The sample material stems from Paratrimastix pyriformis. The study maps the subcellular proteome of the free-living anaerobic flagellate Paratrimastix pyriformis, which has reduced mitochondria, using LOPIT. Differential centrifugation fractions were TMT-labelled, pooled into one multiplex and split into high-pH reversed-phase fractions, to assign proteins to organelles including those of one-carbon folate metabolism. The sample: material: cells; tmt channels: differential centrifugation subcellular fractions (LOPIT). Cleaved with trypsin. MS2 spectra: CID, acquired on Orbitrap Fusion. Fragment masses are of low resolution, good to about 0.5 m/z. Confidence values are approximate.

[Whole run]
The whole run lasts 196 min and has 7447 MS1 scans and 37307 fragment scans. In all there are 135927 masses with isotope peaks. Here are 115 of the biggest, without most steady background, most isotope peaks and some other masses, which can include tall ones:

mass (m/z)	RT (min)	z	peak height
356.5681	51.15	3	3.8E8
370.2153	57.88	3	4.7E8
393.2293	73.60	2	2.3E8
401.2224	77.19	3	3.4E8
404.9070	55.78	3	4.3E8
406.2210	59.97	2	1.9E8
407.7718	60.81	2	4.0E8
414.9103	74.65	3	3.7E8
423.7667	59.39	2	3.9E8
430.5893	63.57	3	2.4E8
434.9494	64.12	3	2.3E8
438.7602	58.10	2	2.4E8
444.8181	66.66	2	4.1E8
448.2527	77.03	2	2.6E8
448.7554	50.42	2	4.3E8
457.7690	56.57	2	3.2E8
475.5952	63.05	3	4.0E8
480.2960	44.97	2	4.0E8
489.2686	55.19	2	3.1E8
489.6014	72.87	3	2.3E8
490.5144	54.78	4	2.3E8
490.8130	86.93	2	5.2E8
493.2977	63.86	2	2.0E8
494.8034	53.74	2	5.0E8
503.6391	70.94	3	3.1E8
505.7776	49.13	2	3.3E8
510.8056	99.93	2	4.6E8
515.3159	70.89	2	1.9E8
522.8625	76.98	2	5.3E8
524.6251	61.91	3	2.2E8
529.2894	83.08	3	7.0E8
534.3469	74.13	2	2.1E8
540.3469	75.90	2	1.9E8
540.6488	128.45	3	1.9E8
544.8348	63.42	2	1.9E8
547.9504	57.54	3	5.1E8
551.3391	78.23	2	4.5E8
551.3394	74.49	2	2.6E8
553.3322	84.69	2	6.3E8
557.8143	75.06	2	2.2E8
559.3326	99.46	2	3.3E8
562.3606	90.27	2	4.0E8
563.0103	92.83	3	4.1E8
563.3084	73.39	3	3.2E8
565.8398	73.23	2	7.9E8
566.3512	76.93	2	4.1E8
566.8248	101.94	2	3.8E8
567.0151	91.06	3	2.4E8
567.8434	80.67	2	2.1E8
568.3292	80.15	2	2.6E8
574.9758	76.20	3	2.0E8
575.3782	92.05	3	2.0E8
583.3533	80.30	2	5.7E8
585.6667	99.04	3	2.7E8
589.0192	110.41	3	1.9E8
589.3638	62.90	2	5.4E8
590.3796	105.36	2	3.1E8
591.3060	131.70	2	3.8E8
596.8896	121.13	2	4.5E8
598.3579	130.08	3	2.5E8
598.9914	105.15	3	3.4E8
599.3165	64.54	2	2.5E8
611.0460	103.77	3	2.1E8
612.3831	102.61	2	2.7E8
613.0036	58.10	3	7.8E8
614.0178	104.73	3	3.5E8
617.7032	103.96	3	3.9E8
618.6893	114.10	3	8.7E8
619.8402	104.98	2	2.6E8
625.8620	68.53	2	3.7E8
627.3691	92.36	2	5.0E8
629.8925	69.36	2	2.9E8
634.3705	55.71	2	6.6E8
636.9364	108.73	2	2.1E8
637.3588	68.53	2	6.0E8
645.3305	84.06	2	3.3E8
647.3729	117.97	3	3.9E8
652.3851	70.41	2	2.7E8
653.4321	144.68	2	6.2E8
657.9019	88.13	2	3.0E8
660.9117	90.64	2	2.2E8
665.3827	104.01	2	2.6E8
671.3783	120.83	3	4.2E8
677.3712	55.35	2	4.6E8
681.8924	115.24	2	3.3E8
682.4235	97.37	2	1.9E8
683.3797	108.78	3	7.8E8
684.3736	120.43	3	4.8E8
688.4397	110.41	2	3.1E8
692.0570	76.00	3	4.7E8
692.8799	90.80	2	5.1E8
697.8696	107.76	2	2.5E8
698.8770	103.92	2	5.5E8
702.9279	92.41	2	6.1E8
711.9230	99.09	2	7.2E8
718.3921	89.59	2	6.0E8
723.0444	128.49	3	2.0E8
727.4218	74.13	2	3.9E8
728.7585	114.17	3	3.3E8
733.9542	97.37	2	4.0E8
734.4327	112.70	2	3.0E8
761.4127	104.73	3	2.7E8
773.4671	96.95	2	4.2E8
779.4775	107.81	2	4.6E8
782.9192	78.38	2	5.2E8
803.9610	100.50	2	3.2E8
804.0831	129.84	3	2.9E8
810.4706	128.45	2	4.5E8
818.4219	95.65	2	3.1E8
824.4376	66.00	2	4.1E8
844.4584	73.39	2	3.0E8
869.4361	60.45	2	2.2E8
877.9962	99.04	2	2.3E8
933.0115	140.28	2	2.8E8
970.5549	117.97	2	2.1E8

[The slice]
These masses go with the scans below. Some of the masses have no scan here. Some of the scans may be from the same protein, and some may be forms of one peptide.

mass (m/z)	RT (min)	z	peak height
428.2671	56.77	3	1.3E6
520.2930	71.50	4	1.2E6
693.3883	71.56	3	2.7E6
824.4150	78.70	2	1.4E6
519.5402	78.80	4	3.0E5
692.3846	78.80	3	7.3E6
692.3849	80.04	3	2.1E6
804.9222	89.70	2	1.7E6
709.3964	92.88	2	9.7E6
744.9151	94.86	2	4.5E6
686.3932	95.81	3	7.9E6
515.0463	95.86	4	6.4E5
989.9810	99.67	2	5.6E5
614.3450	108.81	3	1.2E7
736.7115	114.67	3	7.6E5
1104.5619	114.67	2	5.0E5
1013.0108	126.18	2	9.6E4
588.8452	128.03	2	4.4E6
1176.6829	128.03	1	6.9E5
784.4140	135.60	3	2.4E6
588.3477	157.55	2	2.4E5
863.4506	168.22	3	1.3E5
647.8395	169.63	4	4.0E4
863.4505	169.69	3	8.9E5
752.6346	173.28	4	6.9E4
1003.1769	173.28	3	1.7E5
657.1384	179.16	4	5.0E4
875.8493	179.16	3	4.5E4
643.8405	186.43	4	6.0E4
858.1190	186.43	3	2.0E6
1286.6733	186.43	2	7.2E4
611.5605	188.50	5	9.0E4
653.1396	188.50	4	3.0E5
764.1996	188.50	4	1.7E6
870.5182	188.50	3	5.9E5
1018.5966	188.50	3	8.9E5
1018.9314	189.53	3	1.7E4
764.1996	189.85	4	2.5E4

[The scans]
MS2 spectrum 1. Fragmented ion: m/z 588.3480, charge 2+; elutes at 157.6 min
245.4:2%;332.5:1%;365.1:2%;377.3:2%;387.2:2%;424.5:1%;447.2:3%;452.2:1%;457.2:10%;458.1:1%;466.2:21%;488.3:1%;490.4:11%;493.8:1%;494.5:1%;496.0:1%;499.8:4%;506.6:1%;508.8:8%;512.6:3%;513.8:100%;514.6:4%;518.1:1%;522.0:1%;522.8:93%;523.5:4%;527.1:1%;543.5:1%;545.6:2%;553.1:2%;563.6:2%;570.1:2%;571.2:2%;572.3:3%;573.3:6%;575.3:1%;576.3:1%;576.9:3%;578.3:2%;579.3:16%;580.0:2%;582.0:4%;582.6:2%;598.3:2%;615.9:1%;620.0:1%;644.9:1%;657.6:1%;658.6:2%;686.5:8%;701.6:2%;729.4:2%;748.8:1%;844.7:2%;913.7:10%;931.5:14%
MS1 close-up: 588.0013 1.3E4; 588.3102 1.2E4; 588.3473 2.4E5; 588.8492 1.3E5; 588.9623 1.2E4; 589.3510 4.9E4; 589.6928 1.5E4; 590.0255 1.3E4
Peptide: [+229.1629]-FIPAADSLL [secure, 99%]
From: Elongation factor 2 (PAPYR_8680, A0ABQ8UCI6)
Identified fragments: 245.4 is y2+, 377.3 is b1+, 447.2 is y4+, 490.4 is b2+, 579.3 is p-H2O++, 658.6 is b4+, 686.5 is y7+, 844.7 is b6+, 913.7 is b7-H2O+, 931.5 is b7+

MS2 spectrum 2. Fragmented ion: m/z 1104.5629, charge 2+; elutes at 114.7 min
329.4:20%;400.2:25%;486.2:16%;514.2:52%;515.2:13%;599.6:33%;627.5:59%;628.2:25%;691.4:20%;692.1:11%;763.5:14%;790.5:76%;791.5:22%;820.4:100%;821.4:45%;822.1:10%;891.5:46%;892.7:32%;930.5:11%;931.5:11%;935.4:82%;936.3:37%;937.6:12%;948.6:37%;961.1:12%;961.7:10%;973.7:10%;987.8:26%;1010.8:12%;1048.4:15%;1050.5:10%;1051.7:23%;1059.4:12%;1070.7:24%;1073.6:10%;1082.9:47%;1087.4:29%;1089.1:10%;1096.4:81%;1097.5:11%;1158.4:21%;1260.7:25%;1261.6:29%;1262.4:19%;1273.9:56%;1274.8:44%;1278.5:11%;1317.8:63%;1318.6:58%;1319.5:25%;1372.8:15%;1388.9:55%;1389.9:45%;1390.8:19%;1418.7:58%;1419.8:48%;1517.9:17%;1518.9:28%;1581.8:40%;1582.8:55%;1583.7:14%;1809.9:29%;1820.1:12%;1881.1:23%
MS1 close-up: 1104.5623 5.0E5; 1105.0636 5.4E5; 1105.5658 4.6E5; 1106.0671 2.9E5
Peptide: [+229.1629]-VANLYTGPLDDEC[+57.0215]ATAIR [secure, 99%]
From: Elongation factor 2 (PAPYR_8680, A0ABQ8UCI6)
Identified fragments: 329.4 is b1+, 400.2 is b2+, 486.2 is a3+, 514.2 is b3+, 515.2 is b3+ isotope, 627.5 is b4+, 691.4 is y6+, 790.5 is b5+, 820.4 is y7+, 821.4 is y7+ isotope, 891.5 is b6+, 892.7 is b6+ isotope, 930.5 is b7-H2O+, 935.4 is y8+, 936.3 is y8+ isotope, 948.6 is b7+, 1050.5 is y9+, 1096.4 is p-NH3++, 1260.7 is y11+, 1317.8 is y12+, 1318.6 is y12+ isotope, 1388.9 is b11+, 1389.9 is b11+ isotope, 1418.7 is y13+, 1419.8 is y13+ isotope, 1517.9 is b12+, 1581.8 is y14+

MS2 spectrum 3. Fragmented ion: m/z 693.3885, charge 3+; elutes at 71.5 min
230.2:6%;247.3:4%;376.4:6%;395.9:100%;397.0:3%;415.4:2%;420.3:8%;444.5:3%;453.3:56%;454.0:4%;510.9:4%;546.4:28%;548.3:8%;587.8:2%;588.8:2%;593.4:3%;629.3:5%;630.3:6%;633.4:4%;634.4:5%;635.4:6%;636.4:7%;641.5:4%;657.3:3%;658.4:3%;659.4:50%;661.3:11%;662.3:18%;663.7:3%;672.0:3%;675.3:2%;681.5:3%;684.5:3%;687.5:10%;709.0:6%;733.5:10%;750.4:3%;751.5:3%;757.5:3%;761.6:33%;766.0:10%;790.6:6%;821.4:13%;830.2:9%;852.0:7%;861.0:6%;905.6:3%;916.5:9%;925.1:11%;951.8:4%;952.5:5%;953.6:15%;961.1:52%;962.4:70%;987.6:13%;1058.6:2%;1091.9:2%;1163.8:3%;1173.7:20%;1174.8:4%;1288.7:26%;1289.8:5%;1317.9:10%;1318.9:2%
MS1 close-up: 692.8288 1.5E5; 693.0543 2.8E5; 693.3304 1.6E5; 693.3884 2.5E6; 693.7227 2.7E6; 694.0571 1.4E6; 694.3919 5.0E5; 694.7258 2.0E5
Peptide: [+229.1629]-W[+3.9949]QNVPEADDGK[+229.1629]K[+229.1629] [probable, 90%]
From: Elongation factor 2 (PAPYR_8680, A0ABQ8UCI6)
Identified fragments: 376.4 is y1+, 395.9 is y3++, 420.3 is b1+, 453.3 is y4++, 546.4 is y6++, 634.4 is a3+, 659.4 is y8++, 662.3 is b3+, 687.5 is p-H2O+++, 709.0 is y9++, 733.5 is y2+ or a4+, 761.6 is b4+, 766.0 is y10++, 790.6 is y3+, 821.4 is y11-H2O++ or y11-NH3++, 830.2 is y11++, 852.0 is b11++, 905.6 is y4+, 987.6 is b6+, 1058.6 is b7+, 1091.9 is y6+, 1173.7 is b8+, 1174.8 is b8+ isotope, 1288.7 is b9+, 1289.8 is b9+ isotope, 1317.9 is y8+, 1318.9 is y8+ isotope

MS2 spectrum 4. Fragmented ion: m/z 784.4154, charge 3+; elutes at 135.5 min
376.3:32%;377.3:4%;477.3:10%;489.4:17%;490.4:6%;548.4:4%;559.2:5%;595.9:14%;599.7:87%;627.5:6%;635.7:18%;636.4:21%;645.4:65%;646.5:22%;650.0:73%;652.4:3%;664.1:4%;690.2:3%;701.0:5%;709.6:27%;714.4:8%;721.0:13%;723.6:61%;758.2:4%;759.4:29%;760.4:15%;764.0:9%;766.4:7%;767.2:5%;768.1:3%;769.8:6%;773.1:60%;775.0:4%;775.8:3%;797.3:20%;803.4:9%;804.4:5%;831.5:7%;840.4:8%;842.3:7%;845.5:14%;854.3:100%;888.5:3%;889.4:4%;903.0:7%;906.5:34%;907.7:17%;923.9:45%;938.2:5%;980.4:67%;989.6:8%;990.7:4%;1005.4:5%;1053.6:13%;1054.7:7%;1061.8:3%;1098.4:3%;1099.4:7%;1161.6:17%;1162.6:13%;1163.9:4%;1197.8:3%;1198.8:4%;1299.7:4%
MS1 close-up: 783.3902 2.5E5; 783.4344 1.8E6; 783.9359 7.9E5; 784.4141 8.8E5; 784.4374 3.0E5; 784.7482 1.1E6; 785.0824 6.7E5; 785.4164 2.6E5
Peptide: [+229.1629]-LSEMLWGDHFFNPATK[+229.1629] [secure, 99%]
From: Elongation factor 2 (PAPYR_8680, A0ABQ8UCI6)
Identified fragments: 376.3 is y1+, 377.3 is y1+ isotope, 477.3 is y2+, 548.4 is y3+, 559.2 is b3+, 595.9 is y8++, 627.5 is y4-H2O+, 645.4 is y4+, 646.5 is y4+ isotope, 650.0 is b9++, 714.4 is b10-H2O++, 723.6 is b10++, 759.4 is y5+, 760.4 is y5+ isotope, 775.0 is y11++, 797.3 is b11++, 803.4 is b5+, 804.4 is b5+ isotope, 831.5 is y12++, 854.3 is b12++, 906.5 is y6+, 907.7 is y6+ isotope, 938.2 is b14++, 989.6 is b6+, 990.7 is b6+ isotope, 1053.6 is y7+, 1054.7 is y7+ isotope, 1161.6 is b8+, 1162.6 is b8+ isotope

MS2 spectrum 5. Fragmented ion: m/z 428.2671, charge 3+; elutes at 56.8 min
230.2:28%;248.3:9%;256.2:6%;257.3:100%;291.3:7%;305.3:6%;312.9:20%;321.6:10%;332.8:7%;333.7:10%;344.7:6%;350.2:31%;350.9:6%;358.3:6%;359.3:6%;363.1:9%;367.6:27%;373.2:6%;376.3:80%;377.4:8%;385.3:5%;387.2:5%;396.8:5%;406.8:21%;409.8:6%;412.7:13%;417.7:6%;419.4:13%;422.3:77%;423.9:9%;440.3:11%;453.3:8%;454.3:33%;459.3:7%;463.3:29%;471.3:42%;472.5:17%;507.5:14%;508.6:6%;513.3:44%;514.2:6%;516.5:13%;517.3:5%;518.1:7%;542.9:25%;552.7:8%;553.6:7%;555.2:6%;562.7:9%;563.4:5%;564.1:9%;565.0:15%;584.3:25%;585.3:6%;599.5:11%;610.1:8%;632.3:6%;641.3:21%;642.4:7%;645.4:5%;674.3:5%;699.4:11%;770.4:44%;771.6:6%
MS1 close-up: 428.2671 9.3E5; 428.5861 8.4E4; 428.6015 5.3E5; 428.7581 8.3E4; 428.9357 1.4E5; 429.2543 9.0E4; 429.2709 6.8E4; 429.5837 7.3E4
Peptide: [+229.1629]-AGIIGEHK[+229.1629] [secure, 99%]
From: Elongation factor 2 (PAPYR_8680, A0ABQ8UCI6)
Identified fragments: 257.3 is y2++, 321.6 is b5++ or y3++, 350.2 is y4++, 376.3 is y1+, 377.4 is y1+ isotope, 406.8 is y5++, 422.3 is p-H2O+++, 453.3 is b3-H2O+, 454.3 is b7++, 463.3 is y6++, 471.3 is b3+, 513.3 is y2+, 514.2 is y2+ isotope, 584.3 is b4+, 585.3 is b4+ isotope, 699.4 is y4+, 770.4 is b6+, 771.6 is b6+ isotope

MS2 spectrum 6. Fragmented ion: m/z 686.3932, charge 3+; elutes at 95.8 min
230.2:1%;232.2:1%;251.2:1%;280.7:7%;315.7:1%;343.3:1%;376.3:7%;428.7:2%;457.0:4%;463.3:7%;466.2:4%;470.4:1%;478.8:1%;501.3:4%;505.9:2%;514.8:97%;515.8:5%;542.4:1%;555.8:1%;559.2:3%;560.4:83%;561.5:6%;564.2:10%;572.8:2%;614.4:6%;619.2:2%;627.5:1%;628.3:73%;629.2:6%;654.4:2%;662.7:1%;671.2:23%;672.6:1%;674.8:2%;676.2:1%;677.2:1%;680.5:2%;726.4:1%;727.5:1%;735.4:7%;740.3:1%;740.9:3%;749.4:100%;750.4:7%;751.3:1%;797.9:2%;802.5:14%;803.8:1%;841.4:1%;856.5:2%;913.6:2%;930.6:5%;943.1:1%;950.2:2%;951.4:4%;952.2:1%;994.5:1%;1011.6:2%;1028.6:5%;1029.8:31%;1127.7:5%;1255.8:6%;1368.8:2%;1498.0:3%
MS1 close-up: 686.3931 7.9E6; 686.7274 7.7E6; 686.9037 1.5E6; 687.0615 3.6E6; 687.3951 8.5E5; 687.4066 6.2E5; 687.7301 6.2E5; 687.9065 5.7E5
Peptide: [+229.1629]-RDELLGDVQIEPSK[+229.1629] [secure, 99%]
From: Elongation factor 2 (PAPYR_8680, A0ABQ8UCI6)
Identified fragments: 280.7 is y3++, 376.3 is y1+, 463.3 is y2+, 501.3 is b2+, 514.8 is b7++, 560.4 is y3+, 561.5 is y3+ isotope, 564.2 is b8++ or y8-H2O++, 628.3 is b9++, 680.5 is p-H2O+++, 749.4 is b11++, 802.5 is y5+, 930.6 is y6+, 1028.6 is b7+, 1029.8 is y7+, 1127.7 is b8+, 1255.8 is b9+, 1368.8 is b10+, 1498.0 is b11+

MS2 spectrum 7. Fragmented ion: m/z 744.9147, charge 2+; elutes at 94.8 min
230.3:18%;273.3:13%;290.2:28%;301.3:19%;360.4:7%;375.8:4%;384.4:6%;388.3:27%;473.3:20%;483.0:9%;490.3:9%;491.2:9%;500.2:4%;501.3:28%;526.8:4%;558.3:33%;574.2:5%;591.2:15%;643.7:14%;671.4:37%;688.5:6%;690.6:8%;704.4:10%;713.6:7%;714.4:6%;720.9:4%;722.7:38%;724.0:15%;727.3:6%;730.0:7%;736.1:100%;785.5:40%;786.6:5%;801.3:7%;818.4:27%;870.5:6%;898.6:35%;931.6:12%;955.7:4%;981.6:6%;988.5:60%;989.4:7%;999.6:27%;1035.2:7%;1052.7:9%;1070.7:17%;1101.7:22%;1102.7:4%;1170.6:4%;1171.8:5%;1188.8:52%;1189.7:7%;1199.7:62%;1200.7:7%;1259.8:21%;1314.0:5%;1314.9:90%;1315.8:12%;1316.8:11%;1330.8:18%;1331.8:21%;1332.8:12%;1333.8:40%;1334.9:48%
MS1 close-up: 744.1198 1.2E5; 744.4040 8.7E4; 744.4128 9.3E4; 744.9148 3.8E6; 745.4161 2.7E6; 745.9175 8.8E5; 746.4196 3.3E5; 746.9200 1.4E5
Peptide: [+229.1629]-ASLGINLTAEDR [secure, 99%]
From: Elongation factor 2 (PAPYR_8680, A0ABQ8UCI6)
Identified fragments: 273.3 is a1+, 290.2 is y2+, 301.3 is b1+, 360.4 is a2+, 388.3 is b2+, 473.3 is a3+ or y4-NH3+, 490.3 is y4+, 501.3 is b3+, 558.3 is b4+, 591.2 is y5+, 671.4 is b5+, 704.4 is y6+, 736.1 is p-H2O++, 785.5 is b6+, 786.6 is b6+ isotope, 801.3 is y7-NH3+, 818.4 is y7+, 870.5 is a7+, 898.6 is b7+, 931.6 is y8+, 981.6 is b8-H2O+, 988.5 is y9+, 989.4 is y9+ isotope, 999.6 is b8+, 1052.7 is b9-H2O+, 1070.7 is b9+, 1101.7 is y10+, 1102.7 is y10+ isotope, 1170.6 is y11-H2O+, 1188.8 is y11+, 1189.7 is y11+ isotope, 1199.7 is b10+, 1200.7 is b10+ isotope, 1314.9 is b11+, 1315.8 is b11+ isotope

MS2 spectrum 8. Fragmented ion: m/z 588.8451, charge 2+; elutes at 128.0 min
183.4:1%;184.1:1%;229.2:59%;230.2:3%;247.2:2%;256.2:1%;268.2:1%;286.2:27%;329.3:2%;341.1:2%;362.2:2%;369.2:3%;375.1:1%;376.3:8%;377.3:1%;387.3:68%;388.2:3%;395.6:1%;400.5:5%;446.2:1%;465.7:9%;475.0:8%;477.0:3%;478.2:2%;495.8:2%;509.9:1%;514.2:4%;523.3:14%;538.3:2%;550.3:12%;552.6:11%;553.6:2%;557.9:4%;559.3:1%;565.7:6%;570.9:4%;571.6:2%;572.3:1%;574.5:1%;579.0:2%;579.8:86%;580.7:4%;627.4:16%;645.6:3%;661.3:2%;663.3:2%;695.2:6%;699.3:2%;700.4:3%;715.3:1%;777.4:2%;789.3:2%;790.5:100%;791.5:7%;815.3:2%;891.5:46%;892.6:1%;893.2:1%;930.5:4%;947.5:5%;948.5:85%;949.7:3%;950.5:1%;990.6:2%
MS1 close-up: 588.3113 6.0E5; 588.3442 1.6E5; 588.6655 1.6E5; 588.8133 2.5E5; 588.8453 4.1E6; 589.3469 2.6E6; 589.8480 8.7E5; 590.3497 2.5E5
Relative to scan 2, the neutral mass is about 1031.44 Da lighter. The peaks in common include that scan's b1+, b3+, b4+, b5+, b6+ and b7+. Moved by the same mass: that scan's y11+ to 229.2 (y2+ here), y12+ to 286.2 (y3+ here), y13+ to 387.3 (y4+ here), y14+ to 550.3 (y5+ here).
Peptide: [+229.1629]-VANLYTGPL [secure, 99%]
From: Elongation factor 2 (PAPYR_8680, A0ABQ8UCI6)
Identified fragments: 229.2 is y2+, 286.2 is y3+, 329.3 is b1+, 369.2 is y4-H2O+, 387.3 is y4+, 388.2 is y4+ isotope, 514.2 is b3+, 550.3 is y5+, 579.8 is p-H2O++, 627.4 is b4+, 663.3 is y6+, 790.5 is b5+, 791.5 is b5+ isotope, 891.5 is b6+, 892.6 is b6+ isotope, 930.5 is b7-H2O+, 948.5 is b7+, 949.7 is b7+ isotope

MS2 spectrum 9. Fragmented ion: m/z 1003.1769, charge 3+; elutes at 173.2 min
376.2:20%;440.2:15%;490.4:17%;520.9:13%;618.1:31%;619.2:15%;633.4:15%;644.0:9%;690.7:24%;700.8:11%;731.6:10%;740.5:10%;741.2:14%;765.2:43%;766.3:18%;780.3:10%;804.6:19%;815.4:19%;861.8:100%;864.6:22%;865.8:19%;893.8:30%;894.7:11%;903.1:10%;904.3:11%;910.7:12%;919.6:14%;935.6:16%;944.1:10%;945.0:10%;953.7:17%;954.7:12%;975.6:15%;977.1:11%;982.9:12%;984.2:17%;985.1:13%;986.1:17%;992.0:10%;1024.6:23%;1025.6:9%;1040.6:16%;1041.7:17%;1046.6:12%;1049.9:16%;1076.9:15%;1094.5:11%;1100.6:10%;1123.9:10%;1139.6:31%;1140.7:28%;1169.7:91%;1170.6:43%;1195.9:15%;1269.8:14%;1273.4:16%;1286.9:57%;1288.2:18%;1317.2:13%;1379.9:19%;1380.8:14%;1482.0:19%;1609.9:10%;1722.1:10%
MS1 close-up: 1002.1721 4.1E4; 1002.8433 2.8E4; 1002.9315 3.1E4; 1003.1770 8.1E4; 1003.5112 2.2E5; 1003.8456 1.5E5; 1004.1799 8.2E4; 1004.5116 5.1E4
Peptide: [+229.1629]-GFAQFIM[+15.9949]EPITQIFDC[+57.0215]VM[+15.9949]QNK[+229.1629] [secure, 99%]
From: Elongation factor 2 (PAPYR_8680, A0ABQ8UCI6)
Identified fragments: 376.2 is y1+, 490.4 is y2+, 618.1 is y3+, 619.2 is y3+ isotope, 633.4 is b4+, 644.0 is y8++, 690.7 is b10++, 741.2 is b11++, 861.8 is b13++, 864.6 is y5+, 893.8 is b6+, 894.7 is b6+ isotope, 1024.6 is y6+, 1025.6 is y6+ isotope, 1040.6 is b7+, 1139.6 is y7+, 1140.7 is y7+ isotope, 1169.7 is b8+, 1170.6 is b8+ isotope, 1195.9 is b18++, 1286.9 is y8+, 1379.9 is b10+, 1380.8 is b10+ isotope, 1722.1 is b13+

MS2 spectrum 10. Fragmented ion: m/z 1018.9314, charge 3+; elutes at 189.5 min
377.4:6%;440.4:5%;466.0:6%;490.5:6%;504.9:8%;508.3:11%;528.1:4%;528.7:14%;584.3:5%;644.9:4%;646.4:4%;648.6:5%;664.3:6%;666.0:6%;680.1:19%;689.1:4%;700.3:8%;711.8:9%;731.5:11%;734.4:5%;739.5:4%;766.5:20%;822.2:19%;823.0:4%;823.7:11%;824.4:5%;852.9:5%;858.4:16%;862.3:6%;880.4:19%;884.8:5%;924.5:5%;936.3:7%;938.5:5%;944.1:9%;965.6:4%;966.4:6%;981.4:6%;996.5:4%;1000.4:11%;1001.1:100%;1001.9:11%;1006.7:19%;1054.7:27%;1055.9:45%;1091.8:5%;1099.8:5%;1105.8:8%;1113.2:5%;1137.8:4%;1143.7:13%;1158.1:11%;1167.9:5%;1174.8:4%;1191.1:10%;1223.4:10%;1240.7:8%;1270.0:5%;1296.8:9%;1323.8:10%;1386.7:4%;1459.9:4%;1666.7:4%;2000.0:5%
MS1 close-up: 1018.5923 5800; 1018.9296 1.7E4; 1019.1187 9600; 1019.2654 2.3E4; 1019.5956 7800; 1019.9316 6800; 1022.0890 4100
Peptide: [+229.1629]-FIPAADSLLEM[+15.9949]IVLQLPSPVVAQK[+229.1629] at M+1 [favoured, 80%]; or anything else [outside chance, 20%]
From: Elongation factor 2 (PAPYR_8680, A0ABQ8UCI6), if the peptide is right
Identified fragments: 377.4 is b1+, 490.5 is b2+, 528.1 is y8++, 584.3 is y9++, 648.6 is y10++, 823.7 is b13++, 880.4 is b14++, 884.8 is y14++, 944.1 is b15++, 1001.1 is b16++, 1054.7 is y8+, 1105.8 is y18++, 1167.9 is y9+, 1191.1 is b20++, 1240.7 is b21++, 2000.0 is b16+

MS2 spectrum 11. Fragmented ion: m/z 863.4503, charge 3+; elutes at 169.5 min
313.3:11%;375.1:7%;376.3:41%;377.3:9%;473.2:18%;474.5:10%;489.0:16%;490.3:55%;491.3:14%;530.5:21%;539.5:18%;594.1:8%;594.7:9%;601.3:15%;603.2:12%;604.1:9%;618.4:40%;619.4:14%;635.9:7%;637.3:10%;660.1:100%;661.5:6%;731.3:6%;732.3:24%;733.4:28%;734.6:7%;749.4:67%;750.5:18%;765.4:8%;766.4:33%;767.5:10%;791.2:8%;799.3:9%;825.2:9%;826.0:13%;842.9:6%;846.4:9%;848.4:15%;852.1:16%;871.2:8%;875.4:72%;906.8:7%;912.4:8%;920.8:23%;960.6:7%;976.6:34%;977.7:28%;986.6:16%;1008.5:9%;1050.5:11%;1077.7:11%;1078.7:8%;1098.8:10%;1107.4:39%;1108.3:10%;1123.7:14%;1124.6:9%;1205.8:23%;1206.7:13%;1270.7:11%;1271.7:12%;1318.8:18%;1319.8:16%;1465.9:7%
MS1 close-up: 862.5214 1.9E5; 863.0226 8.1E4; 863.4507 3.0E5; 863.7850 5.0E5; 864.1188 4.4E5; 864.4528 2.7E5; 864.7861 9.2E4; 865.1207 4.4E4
Peptide: [+229.1629]-FIM[+15.9949]EPITQIFDC[+57.0215]VMQNK[+229.1629] [secure, 99%]
From: Elongation factor 2 (PAPYR_8680, A0ABQ8UCI6)
Identified fragments: 375.1 is y4++, 376.3 is y1+, 490.3 is y2+ or b2+, 618.4 is y3+, 635.9 is y8++, 637.3 is b3+, 660.1 is b9++, 733.4 is b10++, 749.4 is y4+, 750.5 is y4+ isotope, 766.4 is b4+, 767.5 is b4+ isotope, 791.2 is b11++, 848.4 is y5+, 871.2 is b12++, 912.4 is y13++, 920.8 is b13++, 976.6 is y14++ or b6+, 1008.5 is y6+, 1077.7 is b7+, 1078.7 is b7+ isotope, 1107.4 is b16++, 1123.7 is y7+, 1124.6 is y7+ isotope, 1205.8 is b8+, 1206.7 is b8+ isotope, 1270.7 is y8+, 1318.8 is b9+, 1319.8 is b9+ isotope, 1465.9 is b10+

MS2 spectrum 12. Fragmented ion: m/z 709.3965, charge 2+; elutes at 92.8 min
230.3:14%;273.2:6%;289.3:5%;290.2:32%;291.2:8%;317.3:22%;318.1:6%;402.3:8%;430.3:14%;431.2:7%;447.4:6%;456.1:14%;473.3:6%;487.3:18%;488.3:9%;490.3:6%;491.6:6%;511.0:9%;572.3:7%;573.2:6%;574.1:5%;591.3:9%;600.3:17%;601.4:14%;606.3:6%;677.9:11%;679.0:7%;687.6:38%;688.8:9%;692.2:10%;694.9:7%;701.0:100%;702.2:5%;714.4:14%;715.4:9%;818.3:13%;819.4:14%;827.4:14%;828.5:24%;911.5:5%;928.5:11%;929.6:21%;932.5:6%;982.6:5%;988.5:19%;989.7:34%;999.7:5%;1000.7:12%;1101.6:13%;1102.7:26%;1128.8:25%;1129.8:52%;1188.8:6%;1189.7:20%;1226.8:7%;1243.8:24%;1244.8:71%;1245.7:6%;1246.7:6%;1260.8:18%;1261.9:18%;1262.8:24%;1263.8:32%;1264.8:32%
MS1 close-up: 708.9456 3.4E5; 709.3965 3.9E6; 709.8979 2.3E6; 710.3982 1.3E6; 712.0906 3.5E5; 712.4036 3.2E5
Compared with scan 7, the neutral mass is about 71.04 Da lighter. The peaks in common include scan 7's y2+, y4+, y5+, y7+, y9+ and y10+. Moved by the same mass: that scan's b2+ to 317.3 (b1+ here), b3+ to 430.3 (b2+ here), b4+ to 487.3 (b3+ here), b5+ to 600.3 (b4+ here), b6+ to 714.4 (b5+ here).
Peptide: [+229.1629]-SLGINLTAEDR [secure, 99%]
From: Elongation factor 2 (PAPYR_8680, A0ABQ8UCI6)
Identified fragments: 273.2 is y2-NH3+, 289.3 is a1+, 290.2 is y2+, 317.3 is b1+, 402.3 is a2+, 430.3 is b2+, 473.3 is y4-NH3+, 487.3 is b3+, 490.3 is y4+, 572.3 is a4+, 591.3 is y5+, 600.3 is b4+, 714.4 is b5+, 818.3 is y7+, 827.4 is b6+, 911.5 is b7-NH3+, 928.5 is b7+, 982.6 is b8-NH3+, 988.5 is y9+, 999.7 is b8+, 1101.6 is y10+, 1128.8 is b9+, 1226.8 is b10-NH3+, 1243.8 is b10+

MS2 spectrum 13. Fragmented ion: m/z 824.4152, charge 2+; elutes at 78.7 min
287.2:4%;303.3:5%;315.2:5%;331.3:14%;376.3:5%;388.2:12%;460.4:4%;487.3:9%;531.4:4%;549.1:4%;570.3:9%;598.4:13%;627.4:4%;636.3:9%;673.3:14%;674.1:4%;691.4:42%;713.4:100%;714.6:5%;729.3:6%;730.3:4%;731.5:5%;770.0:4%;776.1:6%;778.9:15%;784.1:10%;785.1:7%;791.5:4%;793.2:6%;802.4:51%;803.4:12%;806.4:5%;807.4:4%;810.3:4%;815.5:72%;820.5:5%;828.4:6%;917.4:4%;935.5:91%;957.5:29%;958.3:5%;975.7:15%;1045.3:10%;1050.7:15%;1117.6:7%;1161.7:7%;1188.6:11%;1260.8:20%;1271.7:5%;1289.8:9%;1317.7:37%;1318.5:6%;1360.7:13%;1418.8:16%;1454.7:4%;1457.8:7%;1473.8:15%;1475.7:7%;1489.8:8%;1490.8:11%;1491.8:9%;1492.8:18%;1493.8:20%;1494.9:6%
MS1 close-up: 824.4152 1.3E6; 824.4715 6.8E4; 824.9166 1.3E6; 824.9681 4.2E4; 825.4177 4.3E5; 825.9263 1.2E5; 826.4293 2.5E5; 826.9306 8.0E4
Against scan 2, this peptide measures about 560.30 Da lighter. Recurring here: that scan's y6+, y7+, y8+, y9+, y11+ and y12+. Moved by the same mass: that scan's b6+ to 331.3 (b1+ here), b7+ to 388.2 (b2+ here), b11+ to 828.4 (b6+ here), b12+ to 957.5 (b7+ here).
Peptide: [+229.1629]-TGPLDDEC[+57.0215]ATAIR [secure, 99%]
From: Elongation factor 2 (PAPYR_8680, A0ABQ8UCI6)
Identified fragments: 303.3 is a1+, 331.3 is b1+, 388.2 is b2+, 460.4 is y4+, 531.4 is y5+, 598.4 is b4+, 691.4 is y6+, 713.4 is b5+, 815.5 is p-H2O++, 820.5 is y7+, 828.4 is b6+, 935.5 is y8+, 957.5 is b7+, 958.3 is b7+ isotope, 1050.7 is y9+, 1117.6 is b8+, 1188.6 is b9+, 1260.8 is y11+, 1271.7 is b10-H2O+, 1289.8 is b10+, 1317.7 is y12+, 1318.5 is y12+ isotope, 1360.7 is b11+, 1473.8 is b12+

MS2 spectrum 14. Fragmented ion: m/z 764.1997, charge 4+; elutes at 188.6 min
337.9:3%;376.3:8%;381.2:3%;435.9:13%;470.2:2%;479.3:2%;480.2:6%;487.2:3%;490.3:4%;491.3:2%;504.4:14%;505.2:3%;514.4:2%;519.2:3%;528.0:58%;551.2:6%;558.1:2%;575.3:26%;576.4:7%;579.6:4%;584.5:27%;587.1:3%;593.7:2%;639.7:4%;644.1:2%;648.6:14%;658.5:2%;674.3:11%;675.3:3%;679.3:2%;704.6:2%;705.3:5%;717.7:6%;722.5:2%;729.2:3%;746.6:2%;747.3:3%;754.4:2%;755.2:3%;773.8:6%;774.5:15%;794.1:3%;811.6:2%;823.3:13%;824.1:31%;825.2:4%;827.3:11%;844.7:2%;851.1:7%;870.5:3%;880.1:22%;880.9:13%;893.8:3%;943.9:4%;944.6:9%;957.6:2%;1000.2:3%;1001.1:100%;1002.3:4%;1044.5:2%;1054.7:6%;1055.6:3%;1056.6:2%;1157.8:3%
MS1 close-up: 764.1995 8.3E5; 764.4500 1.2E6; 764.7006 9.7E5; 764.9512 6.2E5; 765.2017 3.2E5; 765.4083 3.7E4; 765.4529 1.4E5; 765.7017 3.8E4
Peptide: [+229.1629]-FIPAADSLLEM[+15.9949]IVLQLPSPVVAQK[+229.1629] [secure, 99%]
From: Elongation factor 2 (PAPYR_8680, A0ABQ8UCI6)
Identified fragments: 376.3 is y1+, 435.9 is y6++, 490.3 is b2+, 504.4 is y2+, 505.2 is y2+ isotope, 528.0 is y8++, 575.3 is y3+, 576.4 is y3+ isotope, 584.5 is y9++, 648.6 is y10++, 658.5 is b4+, 674.3 is y4+, 675.3 is y4+ isotope, 754.4 is y12++, 823.3 is b13++, 870.5 is y6+, 880.1 is b14++, 957.6 is y7+, 1054.7 is y8+, 1055.6 is y8+ isotope, 1157.8 is b9+

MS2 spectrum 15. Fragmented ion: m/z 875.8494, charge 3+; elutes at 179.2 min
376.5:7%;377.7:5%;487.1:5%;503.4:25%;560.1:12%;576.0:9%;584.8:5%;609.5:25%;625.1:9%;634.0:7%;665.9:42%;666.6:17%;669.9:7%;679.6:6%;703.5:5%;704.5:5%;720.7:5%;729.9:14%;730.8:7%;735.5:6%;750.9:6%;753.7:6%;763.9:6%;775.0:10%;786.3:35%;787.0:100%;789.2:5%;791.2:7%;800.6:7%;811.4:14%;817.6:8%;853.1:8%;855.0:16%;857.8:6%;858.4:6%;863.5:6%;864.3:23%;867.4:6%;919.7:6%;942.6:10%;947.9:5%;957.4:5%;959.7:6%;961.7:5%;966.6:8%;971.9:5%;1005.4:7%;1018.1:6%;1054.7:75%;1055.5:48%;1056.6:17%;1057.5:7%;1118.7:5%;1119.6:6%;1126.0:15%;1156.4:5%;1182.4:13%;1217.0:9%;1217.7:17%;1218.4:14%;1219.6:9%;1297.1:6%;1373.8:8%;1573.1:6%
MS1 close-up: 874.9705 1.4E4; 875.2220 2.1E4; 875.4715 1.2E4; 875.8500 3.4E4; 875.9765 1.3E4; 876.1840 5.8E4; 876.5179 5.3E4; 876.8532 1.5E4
Compared with scan 14, this peptide measures about 428.24 Da lighter. Recurring here: scan 14's y1+ and y8+. Shifted by that mass, divided by the ion's charge: that scan's b13++ to 609.5 (b9++ here), b14++ to 665.9 (b10++ here).
Peptide: [+229.1629]-ADSLLEM[+15.9949]IVLQLPSPVVAQK[+229.1629] [secure, 99%]
From: Elongation factor 2 (PAPYR_8680, A0ABQ8UCI6)
Identified fragments: 376.5 is y1+, 503.4 is b3+, 560.1 is b8++, 609.5 is b9++, 665.9 is b10++, 729.9 is b11++, 786.3 is b12++, 811.4 is y13++, 858.4 is b6+, 1005.4 is b7+, 1054.7 is y8+, 1055.5 is y8+ isotope, 1118.7 is b8+, 1126.0 is b19++, 1217.7 is b9+

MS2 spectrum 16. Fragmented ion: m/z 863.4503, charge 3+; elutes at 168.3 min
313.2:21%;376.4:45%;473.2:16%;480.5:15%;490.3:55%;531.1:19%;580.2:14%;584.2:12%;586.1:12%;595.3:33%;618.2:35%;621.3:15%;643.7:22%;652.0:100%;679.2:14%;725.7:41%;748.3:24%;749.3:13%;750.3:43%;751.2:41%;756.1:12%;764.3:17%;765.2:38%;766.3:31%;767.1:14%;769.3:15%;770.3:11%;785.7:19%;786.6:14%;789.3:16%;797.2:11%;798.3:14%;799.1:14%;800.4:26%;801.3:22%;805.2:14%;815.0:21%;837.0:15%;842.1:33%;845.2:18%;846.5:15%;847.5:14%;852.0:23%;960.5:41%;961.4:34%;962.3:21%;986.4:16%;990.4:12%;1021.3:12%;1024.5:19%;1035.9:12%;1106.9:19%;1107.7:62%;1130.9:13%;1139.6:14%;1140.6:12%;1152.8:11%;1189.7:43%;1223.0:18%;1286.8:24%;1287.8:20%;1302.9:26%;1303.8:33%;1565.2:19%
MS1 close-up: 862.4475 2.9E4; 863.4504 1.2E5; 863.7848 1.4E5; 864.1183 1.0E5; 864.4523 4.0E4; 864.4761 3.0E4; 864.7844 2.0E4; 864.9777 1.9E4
Compared with scan 9, this peptide measures about 419.18 Da lighter. Recurring here: scan 9's y1+, y3+, y6+, y7+ and y8+. Moved by the same mass, divided by the ion's charge: that scan's b7+ to 621.3 (b3+ here), b8+ to 750.3 (b4+ here), b10+ to 960.5 (b6+ here), b13++ to 652.0 (b9++ here), b18++ to 986.4 (b14++ here).
Peptide: [+229.1629]-FIMEPITQIFDC[+57.0215]VM[+15.9949]QNK[+229.1629] [secure, 99%]
From: Elongation factor 2 (PAPYR_8680, A0ABQ8UCI6)
Identified fragments: 376.4 is y1+, 490.3 is y2+ or b2+, 595.3 is b8++, 618.2 is y3+, 621.3 is b3+, 652.0 is b9++, 725.7 is b10++, 750.3 is b4+, 764.3 is y10++, 815.0 is y11++, 846.5 is y5-H2O+, 960.5 is b6+, 986.4 is b14++, 1024.5 is y6+, 1106.9 is b16++ or y16++, 1139.6 is y7+, 1140.6 is y7+ isotope, 1189.7 is b8+, 1286.8 is y8+, 1287.8 is y8+ isotope

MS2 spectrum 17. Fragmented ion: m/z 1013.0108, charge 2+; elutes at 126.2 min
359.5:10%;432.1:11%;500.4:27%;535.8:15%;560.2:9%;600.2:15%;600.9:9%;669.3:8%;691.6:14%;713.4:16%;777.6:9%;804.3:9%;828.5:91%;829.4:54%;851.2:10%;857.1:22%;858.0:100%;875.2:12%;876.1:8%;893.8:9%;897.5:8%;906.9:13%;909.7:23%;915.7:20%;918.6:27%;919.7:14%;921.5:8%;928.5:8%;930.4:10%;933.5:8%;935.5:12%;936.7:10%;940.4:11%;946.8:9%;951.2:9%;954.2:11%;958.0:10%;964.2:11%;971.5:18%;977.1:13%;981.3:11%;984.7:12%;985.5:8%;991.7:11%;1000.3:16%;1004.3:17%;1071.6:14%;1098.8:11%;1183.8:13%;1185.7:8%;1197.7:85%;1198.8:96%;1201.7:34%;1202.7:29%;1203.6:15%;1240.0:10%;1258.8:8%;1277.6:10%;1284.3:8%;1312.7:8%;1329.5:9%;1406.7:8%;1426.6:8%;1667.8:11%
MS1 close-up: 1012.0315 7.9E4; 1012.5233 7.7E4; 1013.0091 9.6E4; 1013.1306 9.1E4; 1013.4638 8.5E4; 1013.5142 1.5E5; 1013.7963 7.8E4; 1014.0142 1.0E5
Peptide: [+229.1629]-ELQLDPEEAYQSFAR [secure, 99%]
From: Elongation factor 2 (PAPYR_8680, A0ABQ8UCI6)
Identified fragments: 359.5 is b1+, 600.2 is b3+, 713.4 is b4+, 777.6 is y13++, 828.5 is b5+, 829.4 is b5+ isotope, 897.5 is a6+, 971.5 is y8+, 1004.3 is p-H2O++, 1183.8 is b8+, 1197.7 is y10+, 1312.7 is y11+

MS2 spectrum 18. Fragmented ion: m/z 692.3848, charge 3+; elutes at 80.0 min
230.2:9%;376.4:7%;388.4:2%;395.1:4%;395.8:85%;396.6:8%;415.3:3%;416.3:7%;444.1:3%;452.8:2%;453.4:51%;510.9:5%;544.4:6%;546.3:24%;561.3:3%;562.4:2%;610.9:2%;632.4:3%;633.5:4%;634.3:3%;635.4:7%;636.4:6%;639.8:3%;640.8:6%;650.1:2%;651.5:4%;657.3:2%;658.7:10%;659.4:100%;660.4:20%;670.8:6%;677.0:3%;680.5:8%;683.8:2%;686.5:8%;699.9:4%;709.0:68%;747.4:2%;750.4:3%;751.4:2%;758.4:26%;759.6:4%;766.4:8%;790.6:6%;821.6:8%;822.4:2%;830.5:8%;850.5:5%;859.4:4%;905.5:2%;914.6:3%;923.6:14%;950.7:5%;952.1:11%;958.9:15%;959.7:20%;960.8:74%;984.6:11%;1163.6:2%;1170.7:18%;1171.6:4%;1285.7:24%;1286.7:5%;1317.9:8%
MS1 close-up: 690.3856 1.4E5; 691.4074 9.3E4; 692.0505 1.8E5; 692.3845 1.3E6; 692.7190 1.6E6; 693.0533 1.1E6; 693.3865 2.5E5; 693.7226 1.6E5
Against scan 3, this peptide measures about 3.01 Da lighter. The peaks in common include scan 3's y3+, y3++, y4++, y6++, y8+, y9++, y10++ and y11++. Moved by the same mass: that scan's b3+ to 659.4, b4+ to 758.4, b6+ to 984.6, b8+ to 1170.7, b9+ to 1285.7.
Peptide: [+229.1629]-WQN[+0.9840]VPEADDGK[+229.1629]K[+229.1629] [probable, 95%]
From: Elongation factor 2 (PAPYR_8680, A0ABQ8UCI6)
Identified fragments: 376.4 is y1+, 395.8 is y3++, 416.3 is b1+, 453.4 is y4++, 510.9 is y5++, 544.4 is b2+, 546.3 is y6++, 610.9 is y7++, 659.4 is b3+, 660.4 is b3+ isotope, 686.5 is p-H2O+++, 709.0 is y9++, 758.4 is b4+, 759.6 is b4+ isotope, 766.4 is y10++, 790.6 is y3+, 830.5 is y11++, 850.5 is b11++, 984.6 is b6+, 1170.7 is b8+, 1171.6 is b8+ isotope, 1285.7 is b9+, 1286.7 is b9+ isotope, 1317.9 is y8+

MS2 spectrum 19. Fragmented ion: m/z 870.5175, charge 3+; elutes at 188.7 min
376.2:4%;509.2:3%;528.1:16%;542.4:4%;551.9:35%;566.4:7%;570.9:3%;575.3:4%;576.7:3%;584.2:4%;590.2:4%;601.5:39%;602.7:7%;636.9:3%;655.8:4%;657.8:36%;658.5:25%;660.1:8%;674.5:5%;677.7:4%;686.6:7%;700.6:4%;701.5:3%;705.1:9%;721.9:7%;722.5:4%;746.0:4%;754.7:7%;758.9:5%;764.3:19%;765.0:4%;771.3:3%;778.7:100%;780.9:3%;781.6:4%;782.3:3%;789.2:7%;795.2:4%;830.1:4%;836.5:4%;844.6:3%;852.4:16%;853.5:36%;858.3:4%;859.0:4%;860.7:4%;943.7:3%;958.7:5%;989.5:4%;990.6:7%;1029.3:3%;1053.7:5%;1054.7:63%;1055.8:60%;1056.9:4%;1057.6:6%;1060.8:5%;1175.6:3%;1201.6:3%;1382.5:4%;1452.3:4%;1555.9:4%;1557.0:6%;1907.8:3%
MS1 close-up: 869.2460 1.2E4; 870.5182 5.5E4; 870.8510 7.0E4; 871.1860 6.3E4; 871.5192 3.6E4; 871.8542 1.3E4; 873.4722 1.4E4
Against scan 15, the neutral mass is about 16.00 Da lighter. Recurring here: scan 15's b6+, y1+ and y8+. Shifted by that mass, divided by the ion's charge: scan 15's b7+ to 989.5, b8++ to 551.9, b9+ to 1201.6, b9++ to 601.5, b10++ to 657.8.
Peptide: [+229.1629]-ADSLLEMIVLQLPSPVVAQK[+229.1629] [secure, 99%]
From: Elongation factor 2 (PAPYR_8680, A0ABQ8UCI6)
Identified fragments: 376.2 is y1+, 528.1 is y8++, 551.9 is b8++, 575.3 is y3+, 601.5 is b9++, 657.8 is b10++, 674.5 is y4+, 705.1 is y11++, 721.9 is b11++, 754.7 is y12++, 778.7 is b12++, 852.4 is y6-H2O+, 853.5 is y6-NH3+, 858.3 is b6+, 989.5 is b7+, 1053.7 is b18++, 1054.7 is y8+, 1201.6 is b9+, 1555.9 is b12+

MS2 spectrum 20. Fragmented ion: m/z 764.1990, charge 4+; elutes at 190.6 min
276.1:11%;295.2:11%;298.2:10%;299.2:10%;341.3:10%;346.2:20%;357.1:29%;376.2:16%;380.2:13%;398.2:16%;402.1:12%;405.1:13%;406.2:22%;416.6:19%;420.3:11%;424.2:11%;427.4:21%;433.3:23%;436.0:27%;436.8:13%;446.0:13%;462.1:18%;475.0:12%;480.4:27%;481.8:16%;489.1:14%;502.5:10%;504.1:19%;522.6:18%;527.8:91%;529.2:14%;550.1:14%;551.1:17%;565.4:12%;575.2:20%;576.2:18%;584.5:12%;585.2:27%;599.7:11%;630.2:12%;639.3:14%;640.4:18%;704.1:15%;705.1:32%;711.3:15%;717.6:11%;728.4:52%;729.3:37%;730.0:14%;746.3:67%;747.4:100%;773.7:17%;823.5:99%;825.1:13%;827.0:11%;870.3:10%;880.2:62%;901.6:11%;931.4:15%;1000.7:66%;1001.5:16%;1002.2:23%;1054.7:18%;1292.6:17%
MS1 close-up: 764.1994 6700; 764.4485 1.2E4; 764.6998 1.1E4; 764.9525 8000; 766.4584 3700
Same precursor as scan 14, but 2 min later. The peaks in common include scan 14's b13++, b14++, y1+, y2+, y3+, y6+, y8+ and y8++.
Peptide: [+229.1629]-FIPAADSLLEM[+15.9949]IVLQLPSPVVAQK[+229.1629] [probable, 90%]
From: Elongation factor 2 (PAPYR_8680, A0ABQ8UCI6)
Identified fragments: 376.2 is y1+, 462.1 is a2+, 504.1 is y2+, 527.8 is y8++, 575.2 is y3+, 705.1 is y11++, 711.3 is b5-H2O+, 773.7 is b12++ or y5+, 823.5 is b13++, 870.3 is y6+, 880.2 is b14++, 931.4 is b7+, 1000.7 is b16++, 1054.7 is y8+

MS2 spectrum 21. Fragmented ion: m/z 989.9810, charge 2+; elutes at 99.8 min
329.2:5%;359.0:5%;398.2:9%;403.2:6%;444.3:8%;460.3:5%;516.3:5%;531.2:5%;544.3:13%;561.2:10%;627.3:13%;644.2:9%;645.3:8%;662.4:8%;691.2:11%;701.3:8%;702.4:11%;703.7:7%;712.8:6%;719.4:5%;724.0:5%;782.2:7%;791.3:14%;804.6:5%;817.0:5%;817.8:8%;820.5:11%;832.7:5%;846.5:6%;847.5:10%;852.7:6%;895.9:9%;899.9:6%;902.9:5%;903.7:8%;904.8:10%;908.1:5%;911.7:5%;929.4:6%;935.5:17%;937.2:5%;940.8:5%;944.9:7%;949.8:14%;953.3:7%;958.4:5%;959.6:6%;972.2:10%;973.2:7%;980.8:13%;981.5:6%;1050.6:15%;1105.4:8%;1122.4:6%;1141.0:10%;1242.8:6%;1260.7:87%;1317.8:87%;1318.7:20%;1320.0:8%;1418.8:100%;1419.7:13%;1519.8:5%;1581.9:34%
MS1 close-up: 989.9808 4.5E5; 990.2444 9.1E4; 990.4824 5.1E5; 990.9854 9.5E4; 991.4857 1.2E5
Against scan 2, the neutral mass is about 229.16 Da lighter. Shared peaks include scan 2's y7+, y8+, y9+, y11+, y12+, y13+ and y14+. Moved by the same mass: that scan's b4+ to 398.2, b5+ to 561.2, b6+ to 662.4, b7+ to 719.4.
Peptide: VANLYTGPLDDEC[+57.0215]ATAIR [secure, 99%]
From: Elongation factor 2 (PAPYR_8680, A0ABQ8UCI6)
Identified fragments: 398.2 is b4+, 460.3 is y4+, 544.3 is b5-NH3+, 561.2 is b5+, 644.2 is b6-H2O+, 662.4 is b6+, 691.2 is y6+ or a7+, 701.3 is b7-H2O+ or y13-H2O++, 702.4 is b7-NH3+, 719.4 is b7+, 791.3 is y14++, 820.5 is y7+, 904.8 is y16++, 911.7 is b9-H2O+, 929.4 is b9+, 935.5 is y8+, 940.8 is y17++, 980.8 is p-H2O++, 1050.6 is y9+, 1242.8 is y11-H2O+, 1260.7 is y11+, 1317.8 is y12+, 1318.7 is y12+ isotope, 1418.8 is y13+, 1419.7 is y13+ isotope, 1519.8 is b14+, 1581.9 is y14+

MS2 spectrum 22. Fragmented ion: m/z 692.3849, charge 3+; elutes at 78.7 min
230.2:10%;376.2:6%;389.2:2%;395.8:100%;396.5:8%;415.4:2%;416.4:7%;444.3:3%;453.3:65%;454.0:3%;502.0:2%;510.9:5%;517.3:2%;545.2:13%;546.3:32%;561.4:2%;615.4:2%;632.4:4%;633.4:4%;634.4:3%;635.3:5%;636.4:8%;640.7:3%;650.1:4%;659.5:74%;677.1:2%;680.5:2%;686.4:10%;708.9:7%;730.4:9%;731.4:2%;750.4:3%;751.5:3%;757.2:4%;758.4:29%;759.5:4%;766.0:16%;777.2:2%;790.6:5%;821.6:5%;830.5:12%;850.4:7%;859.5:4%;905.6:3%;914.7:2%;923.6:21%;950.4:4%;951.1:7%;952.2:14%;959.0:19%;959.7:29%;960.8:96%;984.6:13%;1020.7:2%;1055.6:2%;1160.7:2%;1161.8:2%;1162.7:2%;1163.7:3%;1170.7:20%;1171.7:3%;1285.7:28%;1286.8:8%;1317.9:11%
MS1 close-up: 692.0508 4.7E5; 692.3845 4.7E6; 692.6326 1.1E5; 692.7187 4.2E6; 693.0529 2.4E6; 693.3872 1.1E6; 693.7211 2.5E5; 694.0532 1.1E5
The same precursor as scan 18. A modification may sit on another residue here, which would move the fragments between the two sites. The peaks in common include that scan's y3++, y4++, y5++, y6++, y8+, y9++, y10++ and y11++.
Peptide: [+229.1629]-WQ[+0.9840]NVPEADDGK[+229.1629]K[+229.1629] [probable, 90%]; or [+229.1629]-WQN[+0.9840]VPEADDGK[+229.1629]K[+229.1629] [outside chance, 10%]
From: Elongation factor 2 (PAPYR_8680, A0ABQ8UCI6)
Identified fragments (best match): 395.8 is y3++, 416.4 is b1+, 453.3 is y4++, 510.9 is y5++, 546.3 is y6++, 659.5 is y8++ or b3+, 686.4 is p-H2O+++, 708.9 is y9++, 757.2 is y10-H2O++, 758.4 is b4+, 759.5 is b4+ isotope, 766.0 is y10++, 790.6 is y3+, 821.6 is y11-H2O++, 830.5 is y11++, 905.6 is y4+, 984.6 is b6+, 1020.7 is y5+, 1055.6 is b7+, 1170.7 is b8+, 1171.7 is b8+ isotope, 1285.7 is b9+, 1286.8 is b9+ isotope, 1317.9 is y8+

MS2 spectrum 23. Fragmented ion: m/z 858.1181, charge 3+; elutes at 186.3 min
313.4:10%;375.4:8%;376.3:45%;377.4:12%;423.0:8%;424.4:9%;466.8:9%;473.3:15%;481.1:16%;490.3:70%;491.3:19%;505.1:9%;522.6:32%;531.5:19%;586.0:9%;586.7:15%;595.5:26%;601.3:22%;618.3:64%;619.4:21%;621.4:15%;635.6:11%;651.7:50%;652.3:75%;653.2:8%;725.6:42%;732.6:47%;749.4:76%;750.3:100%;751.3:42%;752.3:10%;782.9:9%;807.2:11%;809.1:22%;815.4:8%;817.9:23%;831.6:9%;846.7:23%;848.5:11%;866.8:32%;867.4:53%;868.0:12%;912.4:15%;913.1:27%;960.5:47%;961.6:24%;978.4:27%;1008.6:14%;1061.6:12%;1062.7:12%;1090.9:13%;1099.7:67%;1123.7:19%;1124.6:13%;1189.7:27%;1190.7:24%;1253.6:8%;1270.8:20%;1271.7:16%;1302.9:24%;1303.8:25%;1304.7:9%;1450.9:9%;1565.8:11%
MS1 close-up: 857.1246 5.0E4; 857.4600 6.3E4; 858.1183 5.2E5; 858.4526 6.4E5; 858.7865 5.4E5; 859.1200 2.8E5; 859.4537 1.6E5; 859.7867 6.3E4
Relative to scan 11, the neutral mass is about 16.00 Da lighter. The peaks in common include that scan's y1+, y3+, y4+, y4++, y5+, y6+ and y7+. Moved by the same mass, divided by the ion's charge: that scan's b3+ to 621.4, b4+ to 750.3, b7+ to 1061.6, b8+ to 1189.7, b9++ to 652.3.
Peptide: [+229.1629]-FIMEPITQIFDC[+57.0215]VMQNK[+229.1629] [secure, 99%]
From: Elongation factor 2 (PAPYR_8680, A0ABQ8UCI6)
Identified fragments: 375.4 is y4++, 376.3 is y1+, 377.4 is y1+ isotope, 490.3 is y2+ or b2+, 595.5 is b8++, 601.3 is y3-NH3+, 618.3 is y3+, 619.4 is y3+ isotope, 621.4 is b3+, 652.3 is b9++, 725.6 is b10++, 749.4 is y4+, 750.3 is b4+, 751.3 is b4+ isotope, 782.9 is b11++, 807.2 is y11++, 848.5 is y5+, 912.4 is b13++ or y13++, 960.5 is b6+, 961.6 is b6+ isotope, 978.4 is b14++, 1008.6 is y6+, 1061.6 is b7+, 1123.7 is y7+, 1124.6 is y7+ isotope, 1189.7 is b8+, 1190.7 is b8+ isotope

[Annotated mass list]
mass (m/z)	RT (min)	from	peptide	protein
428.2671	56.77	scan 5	[+229.1629]-AGIIGEHK[+229.1629]	Elongation factor 2 (A0ABQ8UCI6)
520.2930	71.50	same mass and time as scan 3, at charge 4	[+229.1629]-W[+3.9949]QNVPEADDGK[+229.1629]K[+229.1629]	Elongation factor 2 (A0ABQ8UCI6)
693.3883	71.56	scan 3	[+229.1629]-W[+3.9949]QNVPEADDGK[+229.1629]K[+229.1629]	Elongation factor 2 (A0ABQ8UCI6)
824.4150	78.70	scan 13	[+229.1629]-TGPLDDEC[+57.0215]ATAIR	Elongation factor 2 (A0ABQ8UCI6)
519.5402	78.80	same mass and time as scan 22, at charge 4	[+229.1629]-WQ[+0.9840]NVPEADDGK[+229.1629]K[+229.1629] (site uncertain)	Elongation factor 2 (A0ABQ8UCI6)
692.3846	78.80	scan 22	[+229.1629]-WQ[+0.9840]NVPEADDGK[+229.1629]K[+229.1629] (site uncertain)	Elongation factor 2 (A0ABQ8UCI6)
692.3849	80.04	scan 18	[+229.1629]-WQN[+0.9840]VPEADDGK[+229.1629]K[+229.1629]	Elongation factor 2 (A0ABQ8UCI6)
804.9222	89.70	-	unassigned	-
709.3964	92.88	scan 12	[+229.1629]-SLGINLTAEDR	Elongation factor 2 (A0ABQ8UCI6)
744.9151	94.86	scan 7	[+229.1629]-ASLGINLTAEDR	Elongation factor 2 (A0ABQ8UCI6)
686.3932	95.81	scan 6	[+229.1629]-RDELLGDVQIEPSK[+229.1629]	Elongation factor 2 (A0ABQ8UCI6)
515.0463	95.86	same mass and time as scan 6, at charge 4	[+229.1629]-RDELLGDVQIEPSK[+229.1629]	Elongation factor 2 (A0ABQ8UCI6)
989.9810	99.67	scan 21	VANLYTGPLDDEC[+57.0215]ATAIR	Elongation factor 2 (A0ABQ8UCI6)
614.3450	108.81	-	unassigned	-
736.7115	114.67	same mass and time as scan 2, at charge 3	[+229.1629]-VANLYTGPLDDEC[+57.0215]ATAIR	Elongation factor 2 (A0ABQ8UCI6)
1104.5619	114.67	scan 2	[+229.1629]-VANLYTGPLDDEC[+57.0215]ATAIR	Elongation factor 2 (A0ABQ8UCI6)
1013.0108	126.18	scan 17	[+229.1629]-ELQLDPEEAYQSFAR	Elongation factor 2 (A0ABQ8UCI6)
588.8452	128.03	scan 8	[+229.1629]-VANLYTGPL	Elongation factor 2 (A0ABQ8UCI6)
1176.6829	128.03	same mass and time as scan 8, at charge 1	[+229.1629]-VANLYTGPL	Elongation factor 2 (A0ABQ8UCI6)
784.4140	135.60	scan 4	[+229.1629]-LSEMLWGDHFFNPATK[+229.1629]	Elongation factor 2 (A0ABQ8UCI6)
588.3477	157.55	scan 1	[+229.1629]-FIPAADSLL	Elongation factor 2 (A0ABQ8UCI6)
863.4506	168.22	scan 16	[+229.1629]-FIMEPITQIFDC[+57.0215]VM[+15.9949]QNK[+229.1629]	Elongation factor 2 (A0ABQ8UCI6)
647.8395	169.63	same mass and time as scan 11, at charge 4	[+229.1629]-FIM[+15.9949]EPITQIFDC[+57.0215]VMQNK[+229.1629]	Elongation factor 2 (A0ABQ8UCI6)
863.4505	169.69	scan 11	[+229.1629]-FIM[+15.9949]EPITQIFDC[+57.0215]VMQNK[+229.1629]	Elongation factor 2 (A0ABQ8UCI6)
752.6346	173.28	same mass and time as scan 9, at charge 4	[+229.1629]-GFAQFIM[+15.9949]EPITQIFDC[+57.0215]VM[+15.9949]QNK[+229.1629]	Elongation factor 2 (A0ABQ8UCI6)
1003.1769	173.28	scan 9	[+229.1629]-GFAQFIM[+15.9949]EPITQIFDC[+57.0215]VM[+15.9949]QNK[+229.1629]	Elongation factor 2 (A0ABQ8UCI6)
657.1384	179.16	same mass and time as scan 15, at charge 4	[+229.1629]-ADSLLEM[+15.9949]IVLQLPSPVVAQK[+229.1629]	Elongation factor 2 (A0ABQ8UCI6)
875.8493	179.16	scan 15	[+229.1629]-ADSLLEM[+15.9949]IVLQLPSPVVAQK[+229.1629]	Elongation factor 2 (A0ABQ8UCI6)
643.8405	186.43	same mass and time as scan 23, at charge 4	[+229.1629]-FIMEPITQIFDC[+57.0215]VMQNK[+229.1629]	Elongation factor 2 (A0ABQ8UCI6)
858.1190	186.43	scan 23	[+229.1629]-FIMEPITQIFDC[+57.0215]VMQNK[+229.1629]	Elongation factor 2 (A0ABQ8UCI6)
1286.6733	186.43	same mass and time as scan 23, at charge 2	[+229.1629]-FIMEPITQIFDC[+57.0215]VMQNK[+229.1629]	Elongation factor 2 (A0ABQ8UCI6)
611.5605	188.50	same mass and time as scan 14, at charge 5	[+229.1629]-FIPAADSLLEM[+15.9949]IVLQLPSPVVAQK[+229.1629]	Elongation factor 2 (A0ABQ8UCI6)
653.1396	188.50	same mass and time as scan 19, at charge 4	[+229.1629]-ADSLLEMIVLQLPSPVVAQK[+229.1629]	Elongation factor 2 (A0ABQ8UCI6)
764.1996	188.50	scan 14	[+229.1629]-FIPAADSLLEM[+15.9949]IVLQLPSPVVAQK[+229.1629]	Elongation factor 2 (A0ABQ8UCI6)
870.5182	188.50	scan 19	[+229.1629]-ADSLLEMIVLQLPSPVVAQK[+229.1629]	Elongation factor 2 (A0ABQ8UCI6)
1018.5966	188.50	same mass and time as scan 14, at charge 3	[+229.1629]-FIPAADSLLEM[+15.9949]IVLQLPSPVVAQK[+229.1629]	Elongation factor 2 (A0ABQ8UCI6)
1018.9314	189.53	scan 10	[+229.1629]-FIPAADSLLEM[+15.9949]IVLQLPSPVVAQK[+229.1629] at M+1 (uncertain)	Elongation factor 2 (A0ABQ8UCI6), if the peptide is right
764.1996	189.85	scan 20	[+229.1629]-FIPAADSLLEM[+15.9949]IVLQLPSPVVAQK[+229.1629]	Elongation factor 2 (A0ABQ8UCI6)

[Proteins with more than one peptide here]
- Scans 1, 2, 3, 4, 5, 6, 7, 8, 9, 11, 12, 13, 14, 15, 16, 17, 18, 19, 20, 21, 22 and 23: 15 peptides of Elongation factor 2 (PAPYR_8680, A0ABQ8UCI6). These scans cover residues 112-119, 227-241, 254-267, 301-316, 318-329, 333-353, 362-373, 388-411 and 414-431 of its 902 residues. Scan 10 may belong here too.